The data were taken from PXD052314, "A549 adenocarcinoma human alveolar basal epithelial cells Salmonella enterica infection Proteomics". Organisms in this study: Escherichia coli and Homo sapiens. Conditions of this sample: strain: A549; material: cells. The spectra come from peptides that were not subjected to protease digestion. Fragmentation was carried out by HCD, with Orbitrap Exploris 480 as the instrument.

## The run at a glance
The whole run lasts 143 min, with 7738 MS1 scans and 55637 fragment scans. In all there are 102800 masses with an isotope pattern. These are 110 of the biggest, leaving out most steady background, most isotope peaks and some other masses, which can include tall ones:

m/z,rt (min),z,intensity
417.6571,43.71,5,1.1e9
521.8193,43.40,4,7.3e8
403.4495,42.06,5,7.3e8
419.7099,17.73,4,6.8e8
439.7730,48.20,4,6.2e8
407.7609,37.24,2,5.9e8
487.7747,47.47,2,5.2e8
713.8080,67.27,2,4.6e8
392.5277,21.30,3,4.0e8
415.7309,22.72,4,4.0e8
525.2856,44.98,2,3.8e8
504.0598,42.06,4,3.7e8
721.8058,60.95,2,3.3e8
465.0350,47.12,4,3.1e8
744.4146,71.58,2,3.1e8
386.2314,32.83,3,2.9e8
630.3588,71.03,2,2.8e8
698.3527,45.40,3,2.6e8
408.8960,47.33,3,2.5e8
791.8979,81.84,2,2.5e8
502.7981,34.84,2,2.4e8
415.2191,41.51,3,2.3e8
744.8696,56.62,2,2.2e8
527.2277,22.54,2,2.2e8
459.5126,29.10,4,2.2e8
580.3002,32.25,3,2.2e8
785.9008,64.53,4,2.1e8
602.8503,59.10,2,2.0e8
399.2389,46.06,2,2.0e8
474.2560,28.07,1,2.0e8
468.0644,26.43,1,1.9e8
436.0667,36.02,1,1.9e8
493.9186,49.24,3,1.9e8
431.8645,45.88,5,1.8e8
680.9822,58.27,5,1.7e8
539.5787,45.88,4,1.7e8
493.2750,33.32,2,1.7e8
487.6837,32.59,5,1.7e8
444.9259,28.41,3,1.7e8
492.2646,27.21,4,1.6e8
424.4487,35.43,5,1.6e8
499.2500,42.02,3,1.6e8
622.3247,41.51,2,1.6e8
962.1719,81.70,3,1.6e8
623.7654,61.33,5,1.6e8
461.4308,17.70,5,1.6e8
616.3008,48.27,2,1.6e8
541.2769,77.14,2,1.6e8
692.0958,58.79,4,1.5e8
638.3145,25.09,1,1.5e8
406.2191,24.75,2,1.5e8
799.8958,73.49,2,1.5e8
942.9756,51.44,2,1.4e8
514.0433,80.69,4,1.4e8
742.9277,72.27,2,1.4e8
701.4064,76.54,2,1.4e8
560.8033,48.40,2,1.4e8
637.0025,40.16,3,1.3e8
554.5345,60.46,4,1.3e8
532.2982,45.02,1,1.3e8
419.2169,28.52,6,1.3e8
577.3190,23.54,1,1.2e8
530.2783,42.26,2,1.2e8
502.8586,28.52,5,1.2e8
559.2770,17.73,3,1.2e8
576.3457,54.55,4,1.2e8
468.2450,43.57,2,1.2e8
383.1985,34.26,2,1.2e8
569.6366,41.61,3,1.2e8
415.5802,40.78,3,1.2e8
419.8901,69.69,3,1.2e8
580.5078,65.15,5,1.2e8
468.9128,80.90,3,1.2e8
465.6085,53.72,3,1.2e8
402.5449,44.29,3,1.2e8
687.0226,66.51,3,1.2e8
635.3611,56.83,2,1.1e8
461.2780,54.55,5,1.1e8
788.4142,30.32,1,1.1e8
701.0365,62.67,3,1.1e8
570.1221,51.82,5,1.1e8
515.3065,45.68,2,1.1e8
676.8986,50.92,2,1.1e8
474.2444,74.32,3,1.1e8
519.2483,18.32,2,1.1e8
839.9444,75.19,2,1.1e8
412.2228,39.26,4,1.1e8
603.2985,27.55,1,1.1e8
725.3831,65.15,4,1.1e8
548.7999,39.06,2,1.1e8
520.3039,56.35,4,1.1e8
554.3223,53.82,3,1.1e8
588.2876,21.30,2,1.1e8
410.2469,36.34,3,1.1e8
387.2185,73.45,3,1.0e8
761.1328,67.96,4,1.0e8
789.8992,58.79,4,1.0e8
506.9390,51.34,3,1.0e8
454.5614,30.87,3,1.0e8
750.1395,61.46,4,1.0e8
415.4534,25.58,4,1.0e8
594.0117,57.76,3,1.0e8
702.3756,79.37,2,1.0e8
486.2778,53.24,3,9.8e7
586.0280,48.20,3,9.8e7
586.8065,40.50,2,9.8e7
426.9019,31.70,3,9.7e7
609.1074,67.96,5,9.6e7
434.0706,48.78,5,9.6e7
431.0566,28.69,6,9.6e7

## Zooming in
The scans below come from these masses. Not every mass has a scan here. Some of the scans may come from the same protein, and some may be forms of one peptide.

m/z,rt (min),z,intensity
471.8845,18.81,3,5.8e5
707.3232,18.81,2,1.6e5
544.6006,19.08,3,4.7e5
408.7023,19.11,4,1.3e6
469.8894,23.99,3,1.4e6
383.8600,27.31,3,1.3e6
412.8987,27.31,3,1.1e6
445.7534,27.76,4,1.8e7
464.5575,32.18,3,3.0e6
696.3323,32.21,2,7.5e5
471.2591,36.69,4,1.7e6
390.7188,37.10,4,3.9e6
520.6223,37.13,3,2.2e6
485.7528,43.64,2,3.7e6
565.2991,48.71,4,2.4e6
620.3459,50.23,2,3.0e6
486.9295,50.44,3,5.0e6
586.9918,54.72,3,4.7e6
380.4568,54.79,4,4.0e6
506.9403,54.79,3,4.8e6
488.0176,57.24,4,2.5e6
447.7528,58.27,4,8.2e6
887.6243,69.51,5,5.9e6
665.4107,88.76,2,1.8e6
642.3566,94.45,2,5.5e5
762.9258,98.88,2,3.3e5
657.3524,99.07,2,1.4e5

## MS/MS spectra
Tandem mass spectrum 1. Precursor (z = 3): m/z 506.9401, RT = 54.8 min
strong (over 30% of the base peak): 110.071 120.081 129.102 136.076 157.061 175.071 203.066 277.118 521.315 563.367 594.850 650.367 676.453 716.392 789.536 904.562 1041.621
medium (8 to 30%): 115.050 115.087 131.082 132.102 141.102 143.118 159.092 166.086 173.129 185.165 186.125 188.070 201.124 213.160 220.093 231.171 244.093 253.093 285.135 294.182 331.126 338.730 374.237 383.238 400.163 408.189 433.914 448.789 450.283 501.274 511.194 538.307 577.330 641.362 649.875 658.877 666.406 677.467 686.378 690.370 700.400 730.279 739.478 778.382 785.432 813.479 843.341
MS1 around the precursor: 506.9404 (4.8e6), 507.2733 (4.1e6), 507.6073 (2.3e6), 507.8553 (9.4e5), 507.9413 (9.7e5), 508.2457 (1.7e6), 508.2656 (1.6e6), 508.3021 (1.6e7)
Sequence: SDQFHDILIRKF [near certain]
Source protein: Programmed cell death protein 6 (PDCD6, O75340)
Assigned peaks: 166.086: y1; 294.182: y2; 450.283: y3; 563.367: y4; 676.453: y5; 338.730: y5++; 789.536: y6; 904.562: y7; 1041.621: y8; 521.315: y8++; 594.850: y9++; 658.877: y10++; 716.392: y11++; 203.066: b2; 331.126: b3; 730.279: b6; 649.875: y10-H2O++; 650.367: y10-NH3++; 175.071: a2; 244.093: int(DQ); 253.093: int(HD); 285.135: int(FH); 400.163: int(FHD); 110.071: H immonium; 120.081: F immonium

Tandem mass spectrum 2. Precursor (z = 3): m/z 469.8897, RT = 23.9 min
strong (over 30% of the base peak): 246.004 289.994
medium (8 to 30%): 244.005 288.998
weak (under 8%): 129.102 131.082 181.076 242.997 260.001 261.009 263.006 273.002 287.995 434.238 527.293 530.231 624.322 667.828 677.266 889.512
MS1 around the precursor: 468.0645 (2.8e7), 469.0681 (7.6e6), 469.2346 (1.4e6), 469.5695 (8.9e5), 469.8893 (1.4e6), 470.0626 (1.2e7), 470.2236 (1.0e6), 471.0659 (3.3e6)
Sequence: RDNSGM[+15.9949]IDKNEL [toss-up]
Source protein: Programmed cell death protein 6 (PDCD6, O75340), if the peptide is right
Assigned peaks: 530.231: b5; 677.266: b6

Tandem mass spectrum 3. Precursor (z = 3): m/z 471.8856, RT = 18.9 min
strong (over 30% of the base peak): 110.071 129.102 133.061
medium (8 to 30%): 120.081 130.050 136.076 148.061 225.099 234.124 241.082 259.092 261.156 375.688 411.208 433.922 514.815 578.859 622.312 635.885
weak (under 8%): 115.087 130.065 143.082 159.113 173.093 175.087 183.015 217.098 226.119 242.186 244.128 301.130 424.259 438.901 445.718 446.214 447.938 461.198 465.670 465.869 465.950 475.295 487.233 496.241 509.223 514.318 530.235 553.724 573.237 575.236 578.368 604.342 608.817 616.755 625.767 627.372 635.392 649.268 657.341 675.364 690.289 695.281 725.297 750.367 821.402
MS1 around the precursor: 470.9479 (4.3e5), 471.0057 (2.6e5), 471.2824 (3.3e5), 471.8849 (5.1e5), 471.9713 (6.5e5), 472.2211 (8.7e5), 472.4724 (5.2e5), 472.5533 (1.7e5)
Sequence: HYHAIQASTQEE [near certain]
Source protein: Aldehyde dehydrogenase family 16 member A1 (ALDH16A1, Q8IZ83)
Assigned peaks: 148.061: y1; 301.130: b2; 509.223: b4; 622.312: b5; 750.367: b6; 375.688: b6++; 821.402: b7; 411.208: b7++; 130.050: y1-H2O; 259.092: y2-H2O; 575.236: y5-H2O; 445.718: b8-H2O++; 446.214: b8-NH3++; 496.241: b9-H2O++; 110.071: H immonium; 136.076: Y immonium

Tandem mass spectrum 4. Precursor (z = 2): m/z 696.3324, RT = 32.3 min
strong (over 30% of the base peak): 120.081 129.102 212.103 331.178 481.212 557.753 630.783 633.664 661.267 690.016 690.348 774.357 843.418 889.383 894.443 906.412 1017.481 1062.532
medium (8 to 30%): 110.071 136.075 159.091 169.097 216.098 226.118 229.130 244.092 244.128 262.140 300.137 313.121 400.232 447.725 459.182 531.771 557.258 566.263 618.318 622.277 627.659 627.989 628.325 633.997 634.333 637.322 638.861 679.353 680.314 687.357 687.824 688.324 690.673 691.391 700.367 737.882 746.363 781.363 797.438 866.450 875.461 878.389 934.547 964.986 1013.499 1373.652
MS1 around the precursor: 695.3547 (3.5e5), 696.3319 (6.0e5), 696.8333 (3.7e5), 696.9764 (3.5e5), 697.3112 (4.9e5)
Sequence: RDNSGMIDKNEL [near certain]
Source protein: Programmed cell death protein 6 (PDCD6, O75340)
Assigned peaks: 618.318: y5; 661.267: b6; 774.357: b7; 889.383: b8; 1017.481: b9; 566.263: b10++; 630.783: b11++; 557.258: b10-H2O++; 557.753: b10-NH3++; 622.277: b11-NH3++; 746.363: a7; 687.824: p-NH3++; 688.324: p-NH3++ 13C

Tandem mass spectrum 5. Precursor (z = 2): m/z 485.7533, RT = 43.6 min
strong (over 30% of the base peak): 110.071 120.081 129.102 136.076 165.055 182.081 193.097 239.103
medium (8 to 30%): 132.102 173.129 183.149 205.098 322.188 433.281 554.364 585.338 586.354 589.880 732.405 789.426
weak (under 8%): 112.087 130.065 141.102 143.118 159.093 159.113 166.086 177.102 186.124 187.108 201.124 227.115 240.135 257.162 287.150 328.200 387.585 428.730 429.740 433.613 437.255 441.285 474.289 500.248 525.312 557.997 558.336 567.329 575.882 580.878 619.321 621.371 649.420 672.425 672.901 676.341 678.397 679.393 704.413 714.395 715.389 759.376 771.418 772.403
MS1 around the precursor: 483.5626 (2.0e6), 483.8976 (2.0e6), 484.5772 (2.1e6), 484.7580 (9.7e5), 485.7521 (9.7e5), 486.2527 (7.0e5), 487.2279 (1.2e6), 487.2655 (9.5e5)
Sequence: KQALSGFGY [near certain]
Source protein: Programmed cell death protein 6 (PDCD6, O75340)
Assigned peaks: 182.081: y1; 239.103: y2; 257.162: b2; 328.200: b3; 441.285: b4; 585.338: b6; 732.405: b7; 789.426: b8; 240.135: b2-NH3; 567.329: b6-H2O; 714.395: b7-H2O; 771.418: b8-H2O; 772.403: b8-NH3; 704.413: a7; 173.129: int(LS-CO); 177.102: int(GF-CO); 201.124: int(LS); 205.098: int(GF); 120.081: F immonium; 136.076: Y immonium

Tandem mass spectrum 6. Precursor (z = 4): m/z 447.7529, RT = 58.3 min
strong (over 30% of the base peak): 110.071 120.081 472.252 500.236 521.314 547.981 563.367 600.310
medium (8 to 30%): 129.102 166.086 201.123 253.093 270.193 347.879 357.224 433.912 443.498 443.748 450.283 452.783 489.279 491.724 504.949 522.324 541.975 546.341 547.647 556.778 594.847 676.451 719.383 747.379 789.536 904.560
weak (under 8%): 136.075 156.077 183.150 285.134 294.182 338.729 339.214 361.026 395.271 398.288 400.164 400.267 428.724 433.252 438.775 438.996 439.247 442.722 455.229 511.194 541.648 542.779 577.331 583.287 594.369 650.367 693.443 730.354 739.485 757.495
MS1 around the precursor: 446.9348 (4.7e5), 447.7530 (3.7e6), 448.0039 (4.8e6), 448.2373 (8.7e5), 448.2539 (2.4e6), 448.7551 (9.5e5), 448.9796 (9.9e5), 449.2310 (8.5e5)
Relative to scan 1, the neutral mass is about 269.18 Da heavier. The peaks in common include that scan's y3, y4, y5, y5++, y6, y7, y8++ and y9++. Moved by the same mass: scan 1's b2 to 472.252 (b4 here), b3 to 600.310 (b5 here).
Sequence: RLSDQFHDILIRKF [near certain]
Source protein: Programmed cell death protein 6 (PDCD6, O75340)
Assigned peaks: 166.086: y1; 294.182: y2; 450.283: y3; 563.367: y4; 676.451: y5; 338.729: y5++; 789.536: y6; 395.271: y6++; 904.560: y7; 452.783: y7++; 521.314: y8++; 347.879: y8+++; 594.847: y9++; 270.193: b2; 357.224: b3; 472.252: b4; 600.310: b5; 747.379: b6; 442.722: b7++; 500.236: b8++; 556.778: b9++; 541.648: b13+++; 433.252: y3-NH3; 546.341: y4-NH3; 650.367: y10-NH3++; 339.214: b3-H2O; 455.229: b4-NH3; 583.287: b5-NH3; 730.354: b6-NH3; 491.724: b8-NH3++; 719.383: a6; 443.498: p-NH3++++; 201.123: int(LS); 253.093: int(HD); 285.134: int(FH); 398.288: int(IRK); 400.164: int(FHD); 110.071: H immonium; 120.081: F immonium; 443.748: p-NH3++++ 13C

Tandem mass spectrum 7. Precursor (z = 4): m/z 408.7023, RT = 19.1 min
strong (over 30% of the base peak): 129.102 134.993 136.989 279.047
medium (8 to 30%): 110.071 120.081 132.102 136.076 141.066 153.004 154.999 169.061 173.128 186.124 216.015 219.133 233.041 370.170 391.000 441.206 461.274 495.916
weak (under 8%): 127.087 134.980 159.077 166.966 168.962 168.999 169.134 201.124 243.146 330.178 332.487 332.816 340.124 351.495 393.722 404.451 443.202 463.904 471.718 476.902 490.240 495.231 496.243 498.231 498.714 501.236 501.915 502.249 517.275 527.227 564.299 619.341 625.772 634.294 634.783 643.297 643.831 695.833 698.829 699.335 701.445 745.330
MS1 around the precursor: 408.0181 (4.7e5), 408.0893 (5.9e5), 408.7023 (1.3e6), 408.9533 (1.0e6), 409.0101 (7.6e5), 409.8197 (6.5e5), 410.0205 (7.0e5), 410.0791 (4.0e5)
Sequence: QGGDFTRHNGTGGKSI [near certain]
Source protein: Peptidyl-prolyl cis-trans isomerase A (PPIA, P62937)
Assigned peaks: 132.102: y1; 219.133: y2; 461.274: y5; 619.341: y7; 564.299: y11++; 463.904: y13+++; 501.915: y15+++; 643.297: b13++; 201.124: y2-H2O; 169.061: b2-NH3; 340.124: b4-H2O; 745.330: b7-NH3; 441.206: b8-H2O++; 498.231: b9-H2O++; 498.714: b9-NH3++; 527.227: b10-NH3++; 634.783: b13-NH3++; 698.829: b14-NH3++; 404.451: p-NH3++++; 243.146: int(GGK); 330.178: int(GGKS); 110.071: H immonium; 120.081: F immonium; 502.249: y15+++ 13C; 699.335: b14-NH3++ 13C

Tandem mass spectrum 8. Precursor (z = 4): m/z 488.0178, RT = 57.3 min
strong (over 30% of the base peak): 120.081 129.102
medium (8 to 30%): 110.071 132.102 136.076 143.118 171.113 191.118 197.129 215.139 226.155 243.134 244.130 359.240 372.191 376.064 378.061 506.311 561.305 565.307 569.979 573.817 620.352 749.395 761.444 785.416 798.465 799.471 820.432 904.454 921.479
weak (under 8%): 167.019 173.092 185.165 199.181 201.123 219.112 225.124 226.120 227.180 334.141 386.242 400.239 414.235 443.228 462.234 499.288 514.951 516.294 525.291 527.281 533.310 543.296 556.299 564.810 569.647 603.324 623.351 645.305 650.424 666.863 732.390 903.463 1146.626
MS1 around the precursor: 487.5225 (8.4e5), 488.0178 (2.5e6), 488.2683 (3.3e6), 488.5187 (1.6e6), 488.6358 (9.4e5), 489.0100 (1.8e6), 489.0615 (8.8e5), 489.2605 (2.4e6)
Sequence: ELFADKVPKTAENFRAL [near certain]
Source protein: Peptidyl-prolyl cis-trans isomerase A (PPIA, P62937)
Assigned peaks: 132.102: y1; 359.240: y3; 506.311: y4; 620.352: y5; 749.395: y6; 820.432: y7; 921.479: y8; 525.291: y9++; 1146.626: y10; 573.817: y10++; 623.351: y11++; 569.647: y15+++; 243.134: b2; 603.324: y5-NH3; 903.463: y8-H2O; 904.454: y8-NH3; 564.810: y10-H2O++; 225.124: b2-H2O; 372.191: b3-H2O; 443.228: b4-H2O; 785.416: b7-H2O; 215.139: a2; 173.092: int(TA); 191.118: int(FA-CO); 197.129: int(VP); 219.112: int(FA); 226.155: int(PK); 244.130: int(DK); 334.141: int(FAD); 414.235: int(ADKV); 462.234: int(FADK); 527.281: int(PKTAE); 120.081: F immonium; 569.979: y15+++ 13C

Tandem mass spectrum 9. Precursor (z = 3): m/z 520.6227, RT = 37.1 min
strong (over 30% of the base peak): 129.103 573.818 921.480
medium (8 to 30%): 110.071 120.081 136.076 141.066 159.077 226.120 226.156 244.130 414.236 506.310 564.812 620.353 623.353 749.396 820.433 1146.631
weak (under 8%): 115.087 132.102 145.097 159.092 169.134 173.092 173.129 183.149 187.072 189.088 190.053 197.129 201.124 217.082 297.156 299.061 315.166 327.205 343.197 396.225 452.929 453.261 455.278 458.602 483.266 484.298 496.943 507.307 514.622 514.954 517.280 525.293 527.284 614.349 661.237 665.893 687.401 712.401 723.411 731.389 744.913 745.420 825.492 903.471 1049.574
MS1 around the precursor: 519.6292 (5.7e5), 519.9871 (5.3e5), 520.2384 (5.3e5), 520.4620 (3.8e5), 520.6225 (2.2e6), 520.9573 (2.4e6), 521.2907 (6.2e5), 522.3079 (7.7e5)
Against scan 8, the neutral mass is about 389.20 Da lighter. The peaks in common include that scan's y5, y6, y7, y8, y9++, y10, y10++ and y11++.
Sequence: ADKVPKTAENFRAL [near certain]
Source protein: Peptidyl-prolyl cis-trans isomerase A (PPIA, P62937)
Assigned peaks: 132.102: y1; 506.310: y4; 620.353: y5; 749.396: y6; 820.433: y7; 921.480: y8; 1049.574: y9; 525.293: y9++; 1146.631: y10; 573.818: y10++; 623.353: y11++; 687.401: y12++; 458.602: y12+++; 744.913: y13++; 496.943: y13+++; 187.072: b2; 315.166: b3; 414.236: b4; 731.389: y6-H2O; 903.471: y8-H2O; 564.812: y10-H2O++; 614.349: y11-H2O++; 297.156: b3-H2O; 396.225: b4-H2O; 723.411: b7-NH3; 159.077: a2; 514.622: p-H2O+++; 514.954: p-NH3+++; 145.097: int(TA-CO); 169.134: int(VP-CO); 173.092: int(TA); 197.129: int(VP); 226.156: int(PK); 244.130: int(DK); 327.205: int(PKT); 343.197: int(DKV); 527.284: int(PKTAE); 120.081: F immonium; 745.420: y13++ 13C

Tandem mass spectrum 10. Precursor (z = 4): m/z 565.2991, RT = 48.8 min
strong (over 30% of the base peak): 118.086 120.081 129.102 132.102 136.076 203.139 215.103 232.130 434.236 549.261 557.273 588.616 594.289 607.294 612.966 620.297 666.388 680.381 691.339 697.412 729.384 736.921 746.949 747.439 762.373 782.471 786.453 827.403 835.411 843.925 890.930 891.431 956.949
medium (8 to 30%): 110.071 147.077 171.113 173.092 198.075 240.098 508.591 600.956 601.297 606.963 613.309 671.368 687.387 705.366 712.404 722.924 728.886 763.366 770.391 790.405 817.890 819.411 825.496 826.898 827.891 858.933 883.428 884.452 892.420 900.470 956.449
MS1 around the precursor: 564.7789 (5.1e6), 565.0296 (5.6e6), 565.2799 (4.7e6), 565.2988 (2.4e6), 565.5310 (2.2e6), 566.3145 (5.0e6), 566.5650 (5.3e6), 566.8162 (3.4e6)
Sequence: QRVDKDRSGVISDTELQQAL [very likely]
Source protein: Programmed cell death protein 6 (PDCD6, O75340)
Assigned peaks: 132.102: y1; 203.139: y2; 671.368: b12++; 728.886: b13++; 843.925: b15++; 900.470: b16++; 770.391: b14-H2O++; 835.411: b15-NH3++; 729.384: b13++ 13C

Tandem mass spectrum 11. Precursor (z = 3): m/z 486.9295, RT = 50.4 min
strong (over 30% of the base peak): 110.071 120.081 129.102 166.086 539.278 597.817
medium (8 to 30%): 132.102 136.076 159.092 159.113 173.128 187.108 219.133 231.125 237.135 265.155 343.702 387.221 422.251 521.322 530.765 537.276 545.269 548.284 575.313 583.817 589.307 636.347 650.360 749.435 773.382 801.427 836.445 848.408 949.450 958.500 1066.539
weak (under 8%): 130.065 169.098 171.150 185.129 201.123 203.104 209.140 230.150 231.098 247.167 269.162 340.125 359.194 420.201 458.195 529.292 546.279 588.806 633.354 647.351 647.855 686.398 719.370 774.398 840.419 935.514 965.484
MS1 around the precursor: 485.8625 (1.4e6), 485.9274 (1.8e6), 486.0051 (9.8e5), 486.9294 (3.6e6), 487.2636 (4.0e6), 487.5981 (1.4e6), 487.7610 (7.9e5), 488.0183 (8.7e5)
Sequence: KTEWLDGKHVVF [near certain]
Source protein: Peptidyl-prolyl cis-trans isomerase A (PPIA, P62937)
Assigned peaks: 166.086: y1; 265.155: y2; 686.398: y6; 343.702: y6++; 801.427: y7; 230.150: b2; 359.194: b3; 545.269: b4; 773.382: b6; 958.500: b8; 548.284: b9++; 597.817: b10++; 647.351: b11++; 539.278: b9-H2O++; 588.806: b10-H2O++; 589.307: b10-NH3++; 203.104: int(TE-CO); 209.140: int(HV-CO); 231.098: int(TE); 237.135: int(HV); 422.251: int(GKHV); 110.071: H immonium; 120.081: F immonium; 159.092: W immonium; 647.855: b11++ 13C

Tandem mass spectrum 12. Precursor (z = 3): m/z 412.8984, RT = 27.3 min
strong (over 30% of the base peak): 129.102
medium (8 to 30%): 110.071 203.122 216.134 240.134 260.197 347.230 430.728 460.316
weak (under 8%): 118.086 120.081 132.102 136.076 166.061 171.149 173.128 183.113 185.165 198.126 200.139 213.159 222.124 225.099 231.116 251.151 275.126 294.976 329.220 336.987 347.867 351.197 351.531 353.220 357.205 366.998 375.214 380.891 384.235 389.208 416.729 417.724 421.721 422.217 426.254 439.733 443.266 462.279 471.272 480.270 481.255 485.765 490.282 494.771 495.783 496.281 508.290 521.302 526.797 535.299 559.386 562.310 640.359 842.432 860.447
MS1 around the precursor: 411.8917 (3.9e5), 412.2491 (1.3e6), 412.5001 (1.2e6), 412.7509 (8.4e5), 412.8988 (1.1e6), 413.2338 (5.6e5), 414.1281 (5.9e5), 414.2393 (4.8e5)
Sequence: RVQAQGHTLQV [near certain]
Source protein: Aldehyde dehydrogenase family 16 member A1 (ALDH16A1, Q8IZ83)
Assigned peaks: 118.086: y1; 384.235: b3; 640.359: b6; 389.208: b7++; 439.733: b8++; 496.281: b9++; 120.081: b2-NH3++; 860.447: b8-H2O; 430.728: b8-H2O++; 110.071: H immonium

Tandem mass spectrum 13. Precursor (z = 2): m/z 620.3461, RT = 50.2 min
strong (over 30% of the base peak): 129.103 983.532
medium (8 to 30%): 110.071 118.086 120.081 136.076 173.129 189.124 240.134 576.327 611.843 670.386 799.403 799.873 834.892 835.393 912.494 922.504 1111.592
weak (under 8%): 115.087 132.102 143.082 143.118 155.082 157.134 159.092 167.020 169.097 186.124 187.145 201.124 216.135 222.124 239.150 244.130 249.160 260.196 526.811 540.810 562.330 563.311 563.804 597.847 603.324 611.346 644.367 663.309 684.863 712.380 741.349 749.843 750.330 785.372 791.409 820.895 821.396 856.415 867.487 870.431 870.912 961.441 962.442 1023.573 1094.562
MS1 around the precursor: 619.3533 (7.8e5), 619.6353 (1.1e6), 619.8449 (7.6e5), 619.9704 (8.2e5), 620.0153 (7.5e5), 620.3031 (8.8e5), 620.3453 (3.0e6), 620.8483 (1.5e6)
Sequence: KQALSGFGYRL [near certain]
Source protein: Programmed cell death protein 6 (PDCD6, O75340)
Assigned peaks: 132.102: y1; 712.380: y6; 912.494: y8; 983.532: y9; 1111.592: y10; 1094.562: y10-NH3; 239.150: b2-H2O; 240.134: b2-NH3; 611.346: p-H2O++; 120.081: F immonium; 136.076: Y immonium

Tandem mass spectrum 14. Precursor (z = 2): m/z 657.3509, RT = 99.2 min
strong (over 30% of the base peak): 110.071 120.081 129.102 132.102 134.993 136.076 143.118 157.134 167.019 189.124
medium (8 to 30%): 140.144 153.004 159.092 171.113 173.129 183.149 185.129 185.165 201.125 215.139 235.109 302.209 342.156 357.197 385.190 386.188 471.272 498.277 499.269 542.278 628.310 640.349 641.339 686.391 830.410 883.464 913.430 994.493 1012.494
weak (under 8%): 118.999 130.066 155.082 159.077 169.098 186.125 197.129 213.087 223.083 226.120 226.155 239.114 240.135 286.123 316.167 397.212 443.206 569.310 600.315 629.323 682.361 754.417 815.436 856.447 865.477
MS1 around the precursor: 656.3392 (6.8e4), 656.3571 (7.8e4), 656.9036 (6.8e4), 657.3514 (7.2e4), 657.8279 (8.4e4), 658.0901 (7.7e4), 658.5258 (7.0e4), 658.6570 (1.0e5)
Sequence: ALAGWEPMGVIGL [near certain]
Source protein: Aldehyde dehydrogenase family 16 member A1 (ALDH16A1, Q8IZ83)
Assigned peaks: 132.102: y1; 189.124: y2; 302.209: y3; 686.391: y7; 815.436: y8; 185.129: b2; 499.269: b5; 628.310: b6; 913.430: b9; 1012.494: b10; 171.113: y2-H2O; 994.493: b10-H2O; 157.134: a2; 471.272: a5; 600.315: a6; 286.123: int(PMG); 385.190: int(PMGV); 498.277: int(PMGVI); 159.092: W immonium

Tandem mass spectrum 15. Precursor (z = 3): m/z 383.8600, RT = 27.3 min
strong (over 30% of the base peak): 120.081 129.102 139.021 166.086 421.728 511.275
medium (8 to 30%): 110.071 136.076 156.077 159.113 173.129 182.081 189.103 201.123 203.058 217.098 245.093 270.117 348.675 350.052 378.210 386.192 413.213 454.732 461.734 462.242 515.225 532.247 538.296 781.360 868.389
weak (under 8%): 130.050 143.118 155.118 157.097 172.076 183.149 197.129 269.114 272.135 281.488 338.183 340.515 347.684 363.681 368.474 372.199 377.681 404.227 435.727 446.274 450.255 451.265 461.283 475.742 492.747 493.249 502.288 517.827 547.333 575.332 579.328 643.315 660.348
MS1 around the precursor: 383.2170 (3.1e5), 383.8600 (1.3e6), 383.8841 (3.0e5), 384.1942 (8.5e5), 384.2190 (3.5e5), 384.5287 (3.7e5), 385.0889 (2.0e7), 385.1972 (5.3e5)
Sequence: DRENKAGVNF [near certain]
Source protein: Programmed cell death protein 6 (PDCD6, O75340)
Assigned peaks: 166.086: y1; 272.135: b2; 515.225: b4; 643.315: b5; 386.192: b7++; 435.727: b8++; 492.747: b9++; 348.675: b6-H2O++; 377.681: b7-NH3++; 120.081: F immonium; 493.249: b9++ 13C

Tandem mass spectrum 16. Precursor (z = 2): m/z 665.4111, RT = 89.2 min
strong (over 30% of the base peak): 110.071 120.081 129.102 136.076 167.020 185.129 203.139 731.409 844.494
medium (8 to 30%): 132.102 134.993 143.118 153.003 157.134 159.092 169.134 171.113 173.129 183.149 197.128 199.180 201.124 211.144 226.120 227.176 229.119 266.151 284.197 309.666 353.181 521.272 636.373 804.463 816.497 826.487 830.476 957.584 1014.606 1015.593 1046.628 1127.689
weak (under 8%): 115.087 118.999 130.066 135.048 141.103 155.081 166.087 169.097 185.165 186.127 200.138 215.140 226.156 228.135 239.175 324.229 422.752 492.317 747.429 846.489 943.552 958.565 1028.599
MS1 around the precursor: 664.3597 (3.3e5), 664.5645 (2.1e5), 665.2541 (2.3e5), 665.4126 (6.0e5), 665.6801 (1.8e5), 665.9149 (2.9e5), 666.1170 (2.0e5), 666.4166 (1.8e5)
Sequence: ALVPPASPAPLLLA [very likely]
Source protein: Aldehyde dehydrogenase family 16 member A1 (ALDH16A1, Q8IZ83)
Assigned peaks: 203.139: y2; 1046.628: y11; 185.129: b2; 284.197: b3; 636.373: b7; 804.463: b9; 1014.606: b11; 1127.689: b12; 157.134: a2

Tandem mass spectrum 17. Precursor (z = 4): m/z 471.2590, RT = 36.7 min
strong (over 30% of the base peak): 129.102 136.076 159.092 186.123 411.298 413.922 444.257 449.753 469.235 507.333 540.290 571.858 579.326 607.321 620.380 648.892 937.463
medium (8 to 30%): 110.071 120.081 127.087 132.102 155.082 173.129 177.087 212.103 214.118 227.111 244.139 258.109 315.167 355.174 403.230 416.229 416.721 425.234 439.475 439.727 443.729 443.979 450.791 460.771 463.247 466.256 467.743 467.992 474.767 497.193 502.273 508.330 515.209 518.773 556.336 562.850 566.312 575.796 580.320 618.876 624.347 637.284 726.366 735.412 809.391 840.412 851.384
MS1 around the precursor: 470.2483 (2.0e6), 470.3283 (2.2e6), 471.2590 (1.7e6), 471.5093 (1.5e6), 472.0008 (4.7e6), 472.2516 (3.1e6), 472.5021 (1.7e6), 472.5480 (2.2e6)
Sequence: QEAEGAGPELGLRVARTK [very likely]
Source protein: Aldehyde dehydrogenase family 16 member A1 (ALDH16A1, Q8IZ83)
Assigned peaks: 450.791: y8++; 507.333: y9++; 571.858: y10++; 620.380: y11++; 413.922: y11+++; 648.892: y12++; 258.109: b2; 515.209: b5; 129.102: y1-H2O; 562.850: y10-H2O++

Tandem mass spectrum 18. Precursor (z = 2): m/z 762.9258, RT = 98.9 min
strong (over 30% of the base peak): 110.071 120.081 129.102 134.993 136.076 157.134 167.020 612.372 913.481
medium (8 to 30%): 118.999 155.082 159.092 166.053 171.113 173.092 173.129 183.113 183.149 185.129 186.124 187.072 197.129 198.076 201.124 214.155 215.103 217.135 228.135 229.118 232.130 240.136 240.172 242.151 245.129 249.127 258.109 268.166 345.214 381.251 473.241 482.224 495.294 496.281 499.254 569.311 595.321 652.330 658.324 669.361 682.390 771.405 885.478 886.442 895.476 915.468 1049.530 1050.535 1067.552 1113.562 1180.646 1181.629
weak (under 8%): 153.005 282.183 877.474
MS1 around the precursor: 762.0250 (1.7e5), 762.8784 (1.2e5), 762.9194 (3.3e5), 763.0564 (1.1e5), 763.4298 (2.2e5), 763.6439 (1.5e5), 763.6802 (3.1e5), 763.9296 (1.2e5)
Sequence: QLAGELGPFPGILNV [near certain]
Source protein: Aldehyde dehydrogenase family 16 member A1 (ALDH16A1, Q8IZ83)
Assigned peaks: 232.130: y2; 345.214: y3; 612.372: y6; 242.151: b2; 499.254: b5; 669.361: b7; 913.481: b9; 1067.552: b11; 1180.646: b12; 215.103: y2-NH3; 482.224: b5-NH3; 652.330: b7-NH3; 895.476: b9-H2O; 1050.535: b11-NH3; 214.155: a2; 258.109: int(AGE); 268.166: int(LGP); 381.251: int(PGIL); 495.294: int(PGILN); 120.081: F immonium

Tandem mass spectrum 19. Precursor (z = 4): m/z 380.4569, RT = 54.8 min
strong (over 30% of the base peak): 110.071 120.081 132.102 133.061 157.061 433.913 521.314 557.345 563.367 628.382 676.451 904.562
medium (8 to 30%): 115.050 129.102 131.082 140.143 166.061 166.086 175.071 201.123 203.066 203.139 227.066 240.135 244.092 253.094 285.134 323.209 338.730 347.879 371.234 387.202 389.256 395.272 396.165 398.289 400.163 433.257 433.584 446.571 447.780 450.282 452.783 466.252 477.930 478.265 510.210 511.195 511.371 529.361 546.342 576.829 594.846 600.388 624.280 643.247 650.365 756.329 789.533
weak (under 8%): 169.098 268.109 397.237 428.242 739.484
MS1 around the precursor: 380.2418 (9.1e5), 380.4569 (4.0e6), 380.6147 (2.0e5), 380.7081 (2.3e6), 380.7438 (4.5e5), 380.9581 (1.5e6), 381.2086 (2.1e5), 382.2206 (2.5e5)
The same neutral mass as scan 1, in a different charge state and at about the same time. Recurring here: scan 1's y3, y4, y5, y5++, y6, y7, y8++ and y9++.
Sequence: SDQFHDILIRKF [near certain]
Source protein: Programmed cell death protein 6 (PDCD6, O75340)
Assigned peaks: 166.086: y1; 450.282: y3; 563.367: y4; 676.451: y5; 338.730: y5++; 789.533: y6; 395.272: y6++; 904.562: y7; 452.783: y7++; 521.314: y8++; 347.879: y8+++; 594.846: y9++; 477.930: y11+++; 203.066: b2; 433.257: y3-NH3; 546.342: y4-NH3; 650.365: y10-NH3++; 175.071: a2; 244.092: int(DQ); 253.094: int(HD); 285.134: int(FH); 398.289: int(IRK); 400.163: int(FHD); 511.371: int(LIRK); 110.071: H immonium; 120.081: F immonium; 478.265: y11+++ 13C

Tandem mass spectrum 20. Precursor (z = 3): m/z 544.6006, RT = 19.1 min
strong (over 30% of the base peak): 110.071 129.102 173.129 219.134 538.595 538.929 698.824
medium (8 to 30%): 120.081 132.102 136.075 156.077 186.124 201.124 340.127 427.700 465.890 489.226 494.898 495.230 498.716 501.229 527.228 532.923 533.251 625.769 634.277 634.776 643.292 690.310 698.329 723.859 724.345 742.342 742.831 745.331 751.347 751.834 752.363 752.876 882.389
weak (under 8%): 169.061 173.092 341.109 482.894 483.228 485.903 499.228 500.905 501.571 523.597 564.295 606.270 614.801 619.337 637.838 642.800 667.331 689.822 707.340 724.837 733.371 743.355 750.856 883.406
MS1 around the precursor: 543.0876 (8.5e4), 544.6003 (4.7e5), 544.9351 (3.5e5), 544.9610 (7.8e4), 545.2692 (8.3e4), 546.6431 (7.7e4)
The same neutral mass as scan 7, at another charge and at about the same time. Recurring here: that scan's b13++, y1, y2, y7 and y11++.
Sequence: QGGDFTRHNGTGGKSI [near certain]
Source protein: Peptidyl-prolyl cis-trans isomerase A (PPIA, P62937)
Assigned peaks: 132.102: y1; 219.134: y2; 619.337: y7; 733.371: y8; 564.295: y11++; 637.838: y12++; 723.859: y14++; 752.363: y15++; 643.292: b13++; 707.340: b14++; 750.856: b15++; 201.124: y2-H2O; 743.355: y15-H2O++; 169.061: b2-NH3; 340.127: b4-H2O; 341.109: b4-NH3; 745.331: b7-NH3; 882.389: b8-NH3; 498.716: b9-NH3++; 527.228: b10-NH3++; 606.270: b12-NH3++; 634.277: b13-H2O++; 634.776: b13-NH3++; 698.329: b14-H2O++; 698.824: b14-NH3++; 742.342: b15-NH3++; 538.595: p-H2O+++; 538.929: p-NH3+++; 186.124: int(GK); 110.071: H immonium; 120.081: F immonium

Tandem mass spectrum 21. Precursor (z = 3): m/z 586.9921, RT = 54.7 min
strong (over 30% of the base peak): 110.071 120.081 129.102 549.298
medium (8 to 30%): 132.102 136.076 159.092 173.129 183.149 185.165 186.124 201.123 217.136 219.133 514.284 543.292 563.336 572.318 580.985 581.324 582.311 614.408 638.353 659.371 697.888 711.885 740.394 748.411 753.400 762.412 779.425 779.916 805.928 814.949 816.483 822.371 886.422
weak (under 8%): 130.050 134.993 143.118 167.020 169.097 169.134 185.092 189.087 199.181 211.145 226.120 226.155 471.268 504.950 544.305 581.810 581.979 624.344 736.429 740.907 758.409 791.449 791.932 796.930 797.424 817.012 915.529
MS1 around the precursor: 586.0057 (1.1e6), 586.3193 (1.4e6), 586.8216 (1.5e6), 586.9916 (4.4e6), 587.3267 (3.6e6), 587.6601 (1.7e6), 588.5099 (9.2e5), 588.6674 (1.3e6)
Sequence: [+42.0106]-AATRAGPRAREIFTSL [long shot]
Source protein: Aldehyde dehydrogenase family 16 member A1 (ALDH16A1, Q8IZ83), if the peptide is right
Assigned peaks: 132.102: y1; 219.133: y2; 659.371: y12++; 185.092: b2; 201.123: y2-H2O; 779.425: y14-NH3++; 814.949: y15-NH3++; 581.810: b11-NH3++; 638.353: b12-NH3++; 711.885: b13-NH3++; 762.412: b14-NH3++; 805.928: b15-NH3++; 580.985: p-H2O+++; 581.324: p-NH3+++; 226.120: int(AGP); 120.081: F immonium; 582.311: b11-NH3++ 13C

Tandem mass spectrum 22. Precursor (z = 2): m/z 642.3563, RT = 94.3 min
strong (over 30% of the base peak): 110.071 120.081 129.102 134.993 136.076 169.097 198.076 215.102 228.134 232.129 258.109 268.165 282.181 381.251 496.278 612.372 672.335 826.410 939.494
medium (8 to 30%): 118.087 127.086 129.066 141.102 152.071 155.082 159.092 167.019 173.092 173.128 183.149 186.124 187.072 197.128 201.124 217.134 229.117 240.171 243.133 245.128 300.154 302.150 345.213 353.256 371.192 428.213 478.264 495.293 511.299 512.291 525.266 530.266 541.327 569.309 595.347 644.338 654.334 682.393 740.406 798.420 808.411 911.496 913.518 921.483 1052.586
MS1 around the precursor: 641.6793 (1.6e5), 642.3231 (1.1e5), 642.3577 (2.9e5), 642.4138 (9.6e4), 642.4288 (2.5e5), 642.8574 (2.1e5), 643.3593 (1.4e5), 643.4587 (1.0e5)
Against scan 18, the neutral mass is about 241.14 Da lighter. The peaks in common include scan 18's y2, y3 and y6. Moved by the same mass: scan 18's b5 to 258.109 (b3 here), b7 to 428.213 (b5 here), b9 to 672.335 (b7 here), b11 to 826.410 (b9 here), b12 to 939.494 (b10 here).
Sequence: AGELGPFPGILNV [near certain]
Source protein: Aldehyde dehydrogenase family 16 member A1 (ALDH16A1, Q8IZ83)
Assigned peaks: 118.087: y1; 232.129: y2; 345.213: y3; 612.372: y6; 913.518: y9; 129.066: b2; 258.109: b3; 371.192: b4; 428.213: b5; 525.266: b6; 672.335: b7; 826.410: b9; 939.494: b10; 1052.586: b11; 215.102: y2-NH3; 595.347: y6-NH3; 921.483: b10-H2O; 644.338: a7; 798.420: a9; 911.496: a10; 268.165: int(LGP); 300.154: int(GEL); 302.150: int(GPF); 381.251: int(PGIL); 495.293: int(PGILN); 120.081: F immonium

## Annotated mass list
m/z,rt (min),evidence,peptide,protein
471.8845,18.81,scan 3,HYHAIQASTQEE,ALDH16A1
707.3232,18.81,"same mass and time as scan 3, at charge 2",HYHAIQASTQEE,ALDH16A1
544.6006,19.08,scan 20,QGGDFTRHNGTGGKSI,PPIA
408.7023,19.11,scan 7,QGGDFTRHNGTGGKSI,PPIA
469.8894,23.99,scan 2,RDNSGM[+15.9949]IDKNEL (uncertain),"PDCD6, if the peptide is right"
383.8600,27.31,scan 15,DRENKAGVNF,PDCD6
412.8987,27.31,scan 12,RVQAQGHTLQV,ALDH16A1
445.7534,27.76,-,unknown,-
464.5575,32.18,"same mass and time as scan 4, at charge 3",RDNSGMIDKNEL,PDCD6
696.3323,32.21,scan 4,RDNSGMIDKNEL,PDCD6
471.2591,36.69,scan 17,QEAEGAGPELGLRVARTK,ALDH16A1
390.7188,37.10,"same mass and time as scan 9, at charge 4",ADKVPKTAENFRAL,PPIA
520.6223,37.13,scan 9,ADKVPKTAENFRAL,PPIA
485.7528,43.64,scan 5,KQALSGFGY,PDCD6
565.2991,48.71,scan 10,QRVDKDRSGVISDTELQQAL,PDCD6
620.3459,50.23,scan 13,KQALSGFGYRL,PDCD6
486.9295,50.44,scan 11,KTEWLDGKHVVF,PPIA
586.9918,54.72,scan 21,[+42.0106]-AATRAGPRAREIFTSL (only a guess),"ALDH16A1, if the peptide is right"
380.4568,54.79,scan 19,SDQFHDILIRKF,PDCD6
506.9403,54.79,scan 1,SDQFHDILIRKF,PDCD6
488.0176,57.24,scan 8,ELFADKVPKTAENFRAL,PPIA
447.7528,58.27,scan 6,RLSDQFHDILIRKF,PDCD6
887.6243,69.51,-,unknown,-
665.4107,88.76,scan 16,ALVPPASPAPLLLA,ALDH16A1
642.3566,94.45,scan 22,AGELGPFPGILNV,ALDH16A1
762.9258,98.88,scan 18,QLAGELGPFPGILNV,ALDH16A1
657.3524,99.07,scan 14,ALAGWEPMGVIGL,ALDH16A1

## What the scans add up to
- Scans 1, 4, 5, 6, 10, 13, 15 and 19: 7 peptides of Programmed cell death protein 6 (PDCD6, O75340). These scans cover residues 33-52, 73-82 and 104-138 of its 191 residues. Scan 2 may belong here too.
- Scans 3, 12, 14, 16, 17, 18 and 22: 7 peptides of Aldehyde dehydrogenase family 16 member A1 (ALDH16A1, Q8IZ83). These scans cover residues 147-171, 198-226, 637-647 and 777-794 of its 802 residues. Scan 21 may belong here too.
- Scans 7, 8, 9, 11 and 20: 4 peptides of Peptidyl-prolyl cis-trans isomerase A (PPIA, P62937). These scans cover residues 23-39, 63-78 and 118-129 of its 165 residues.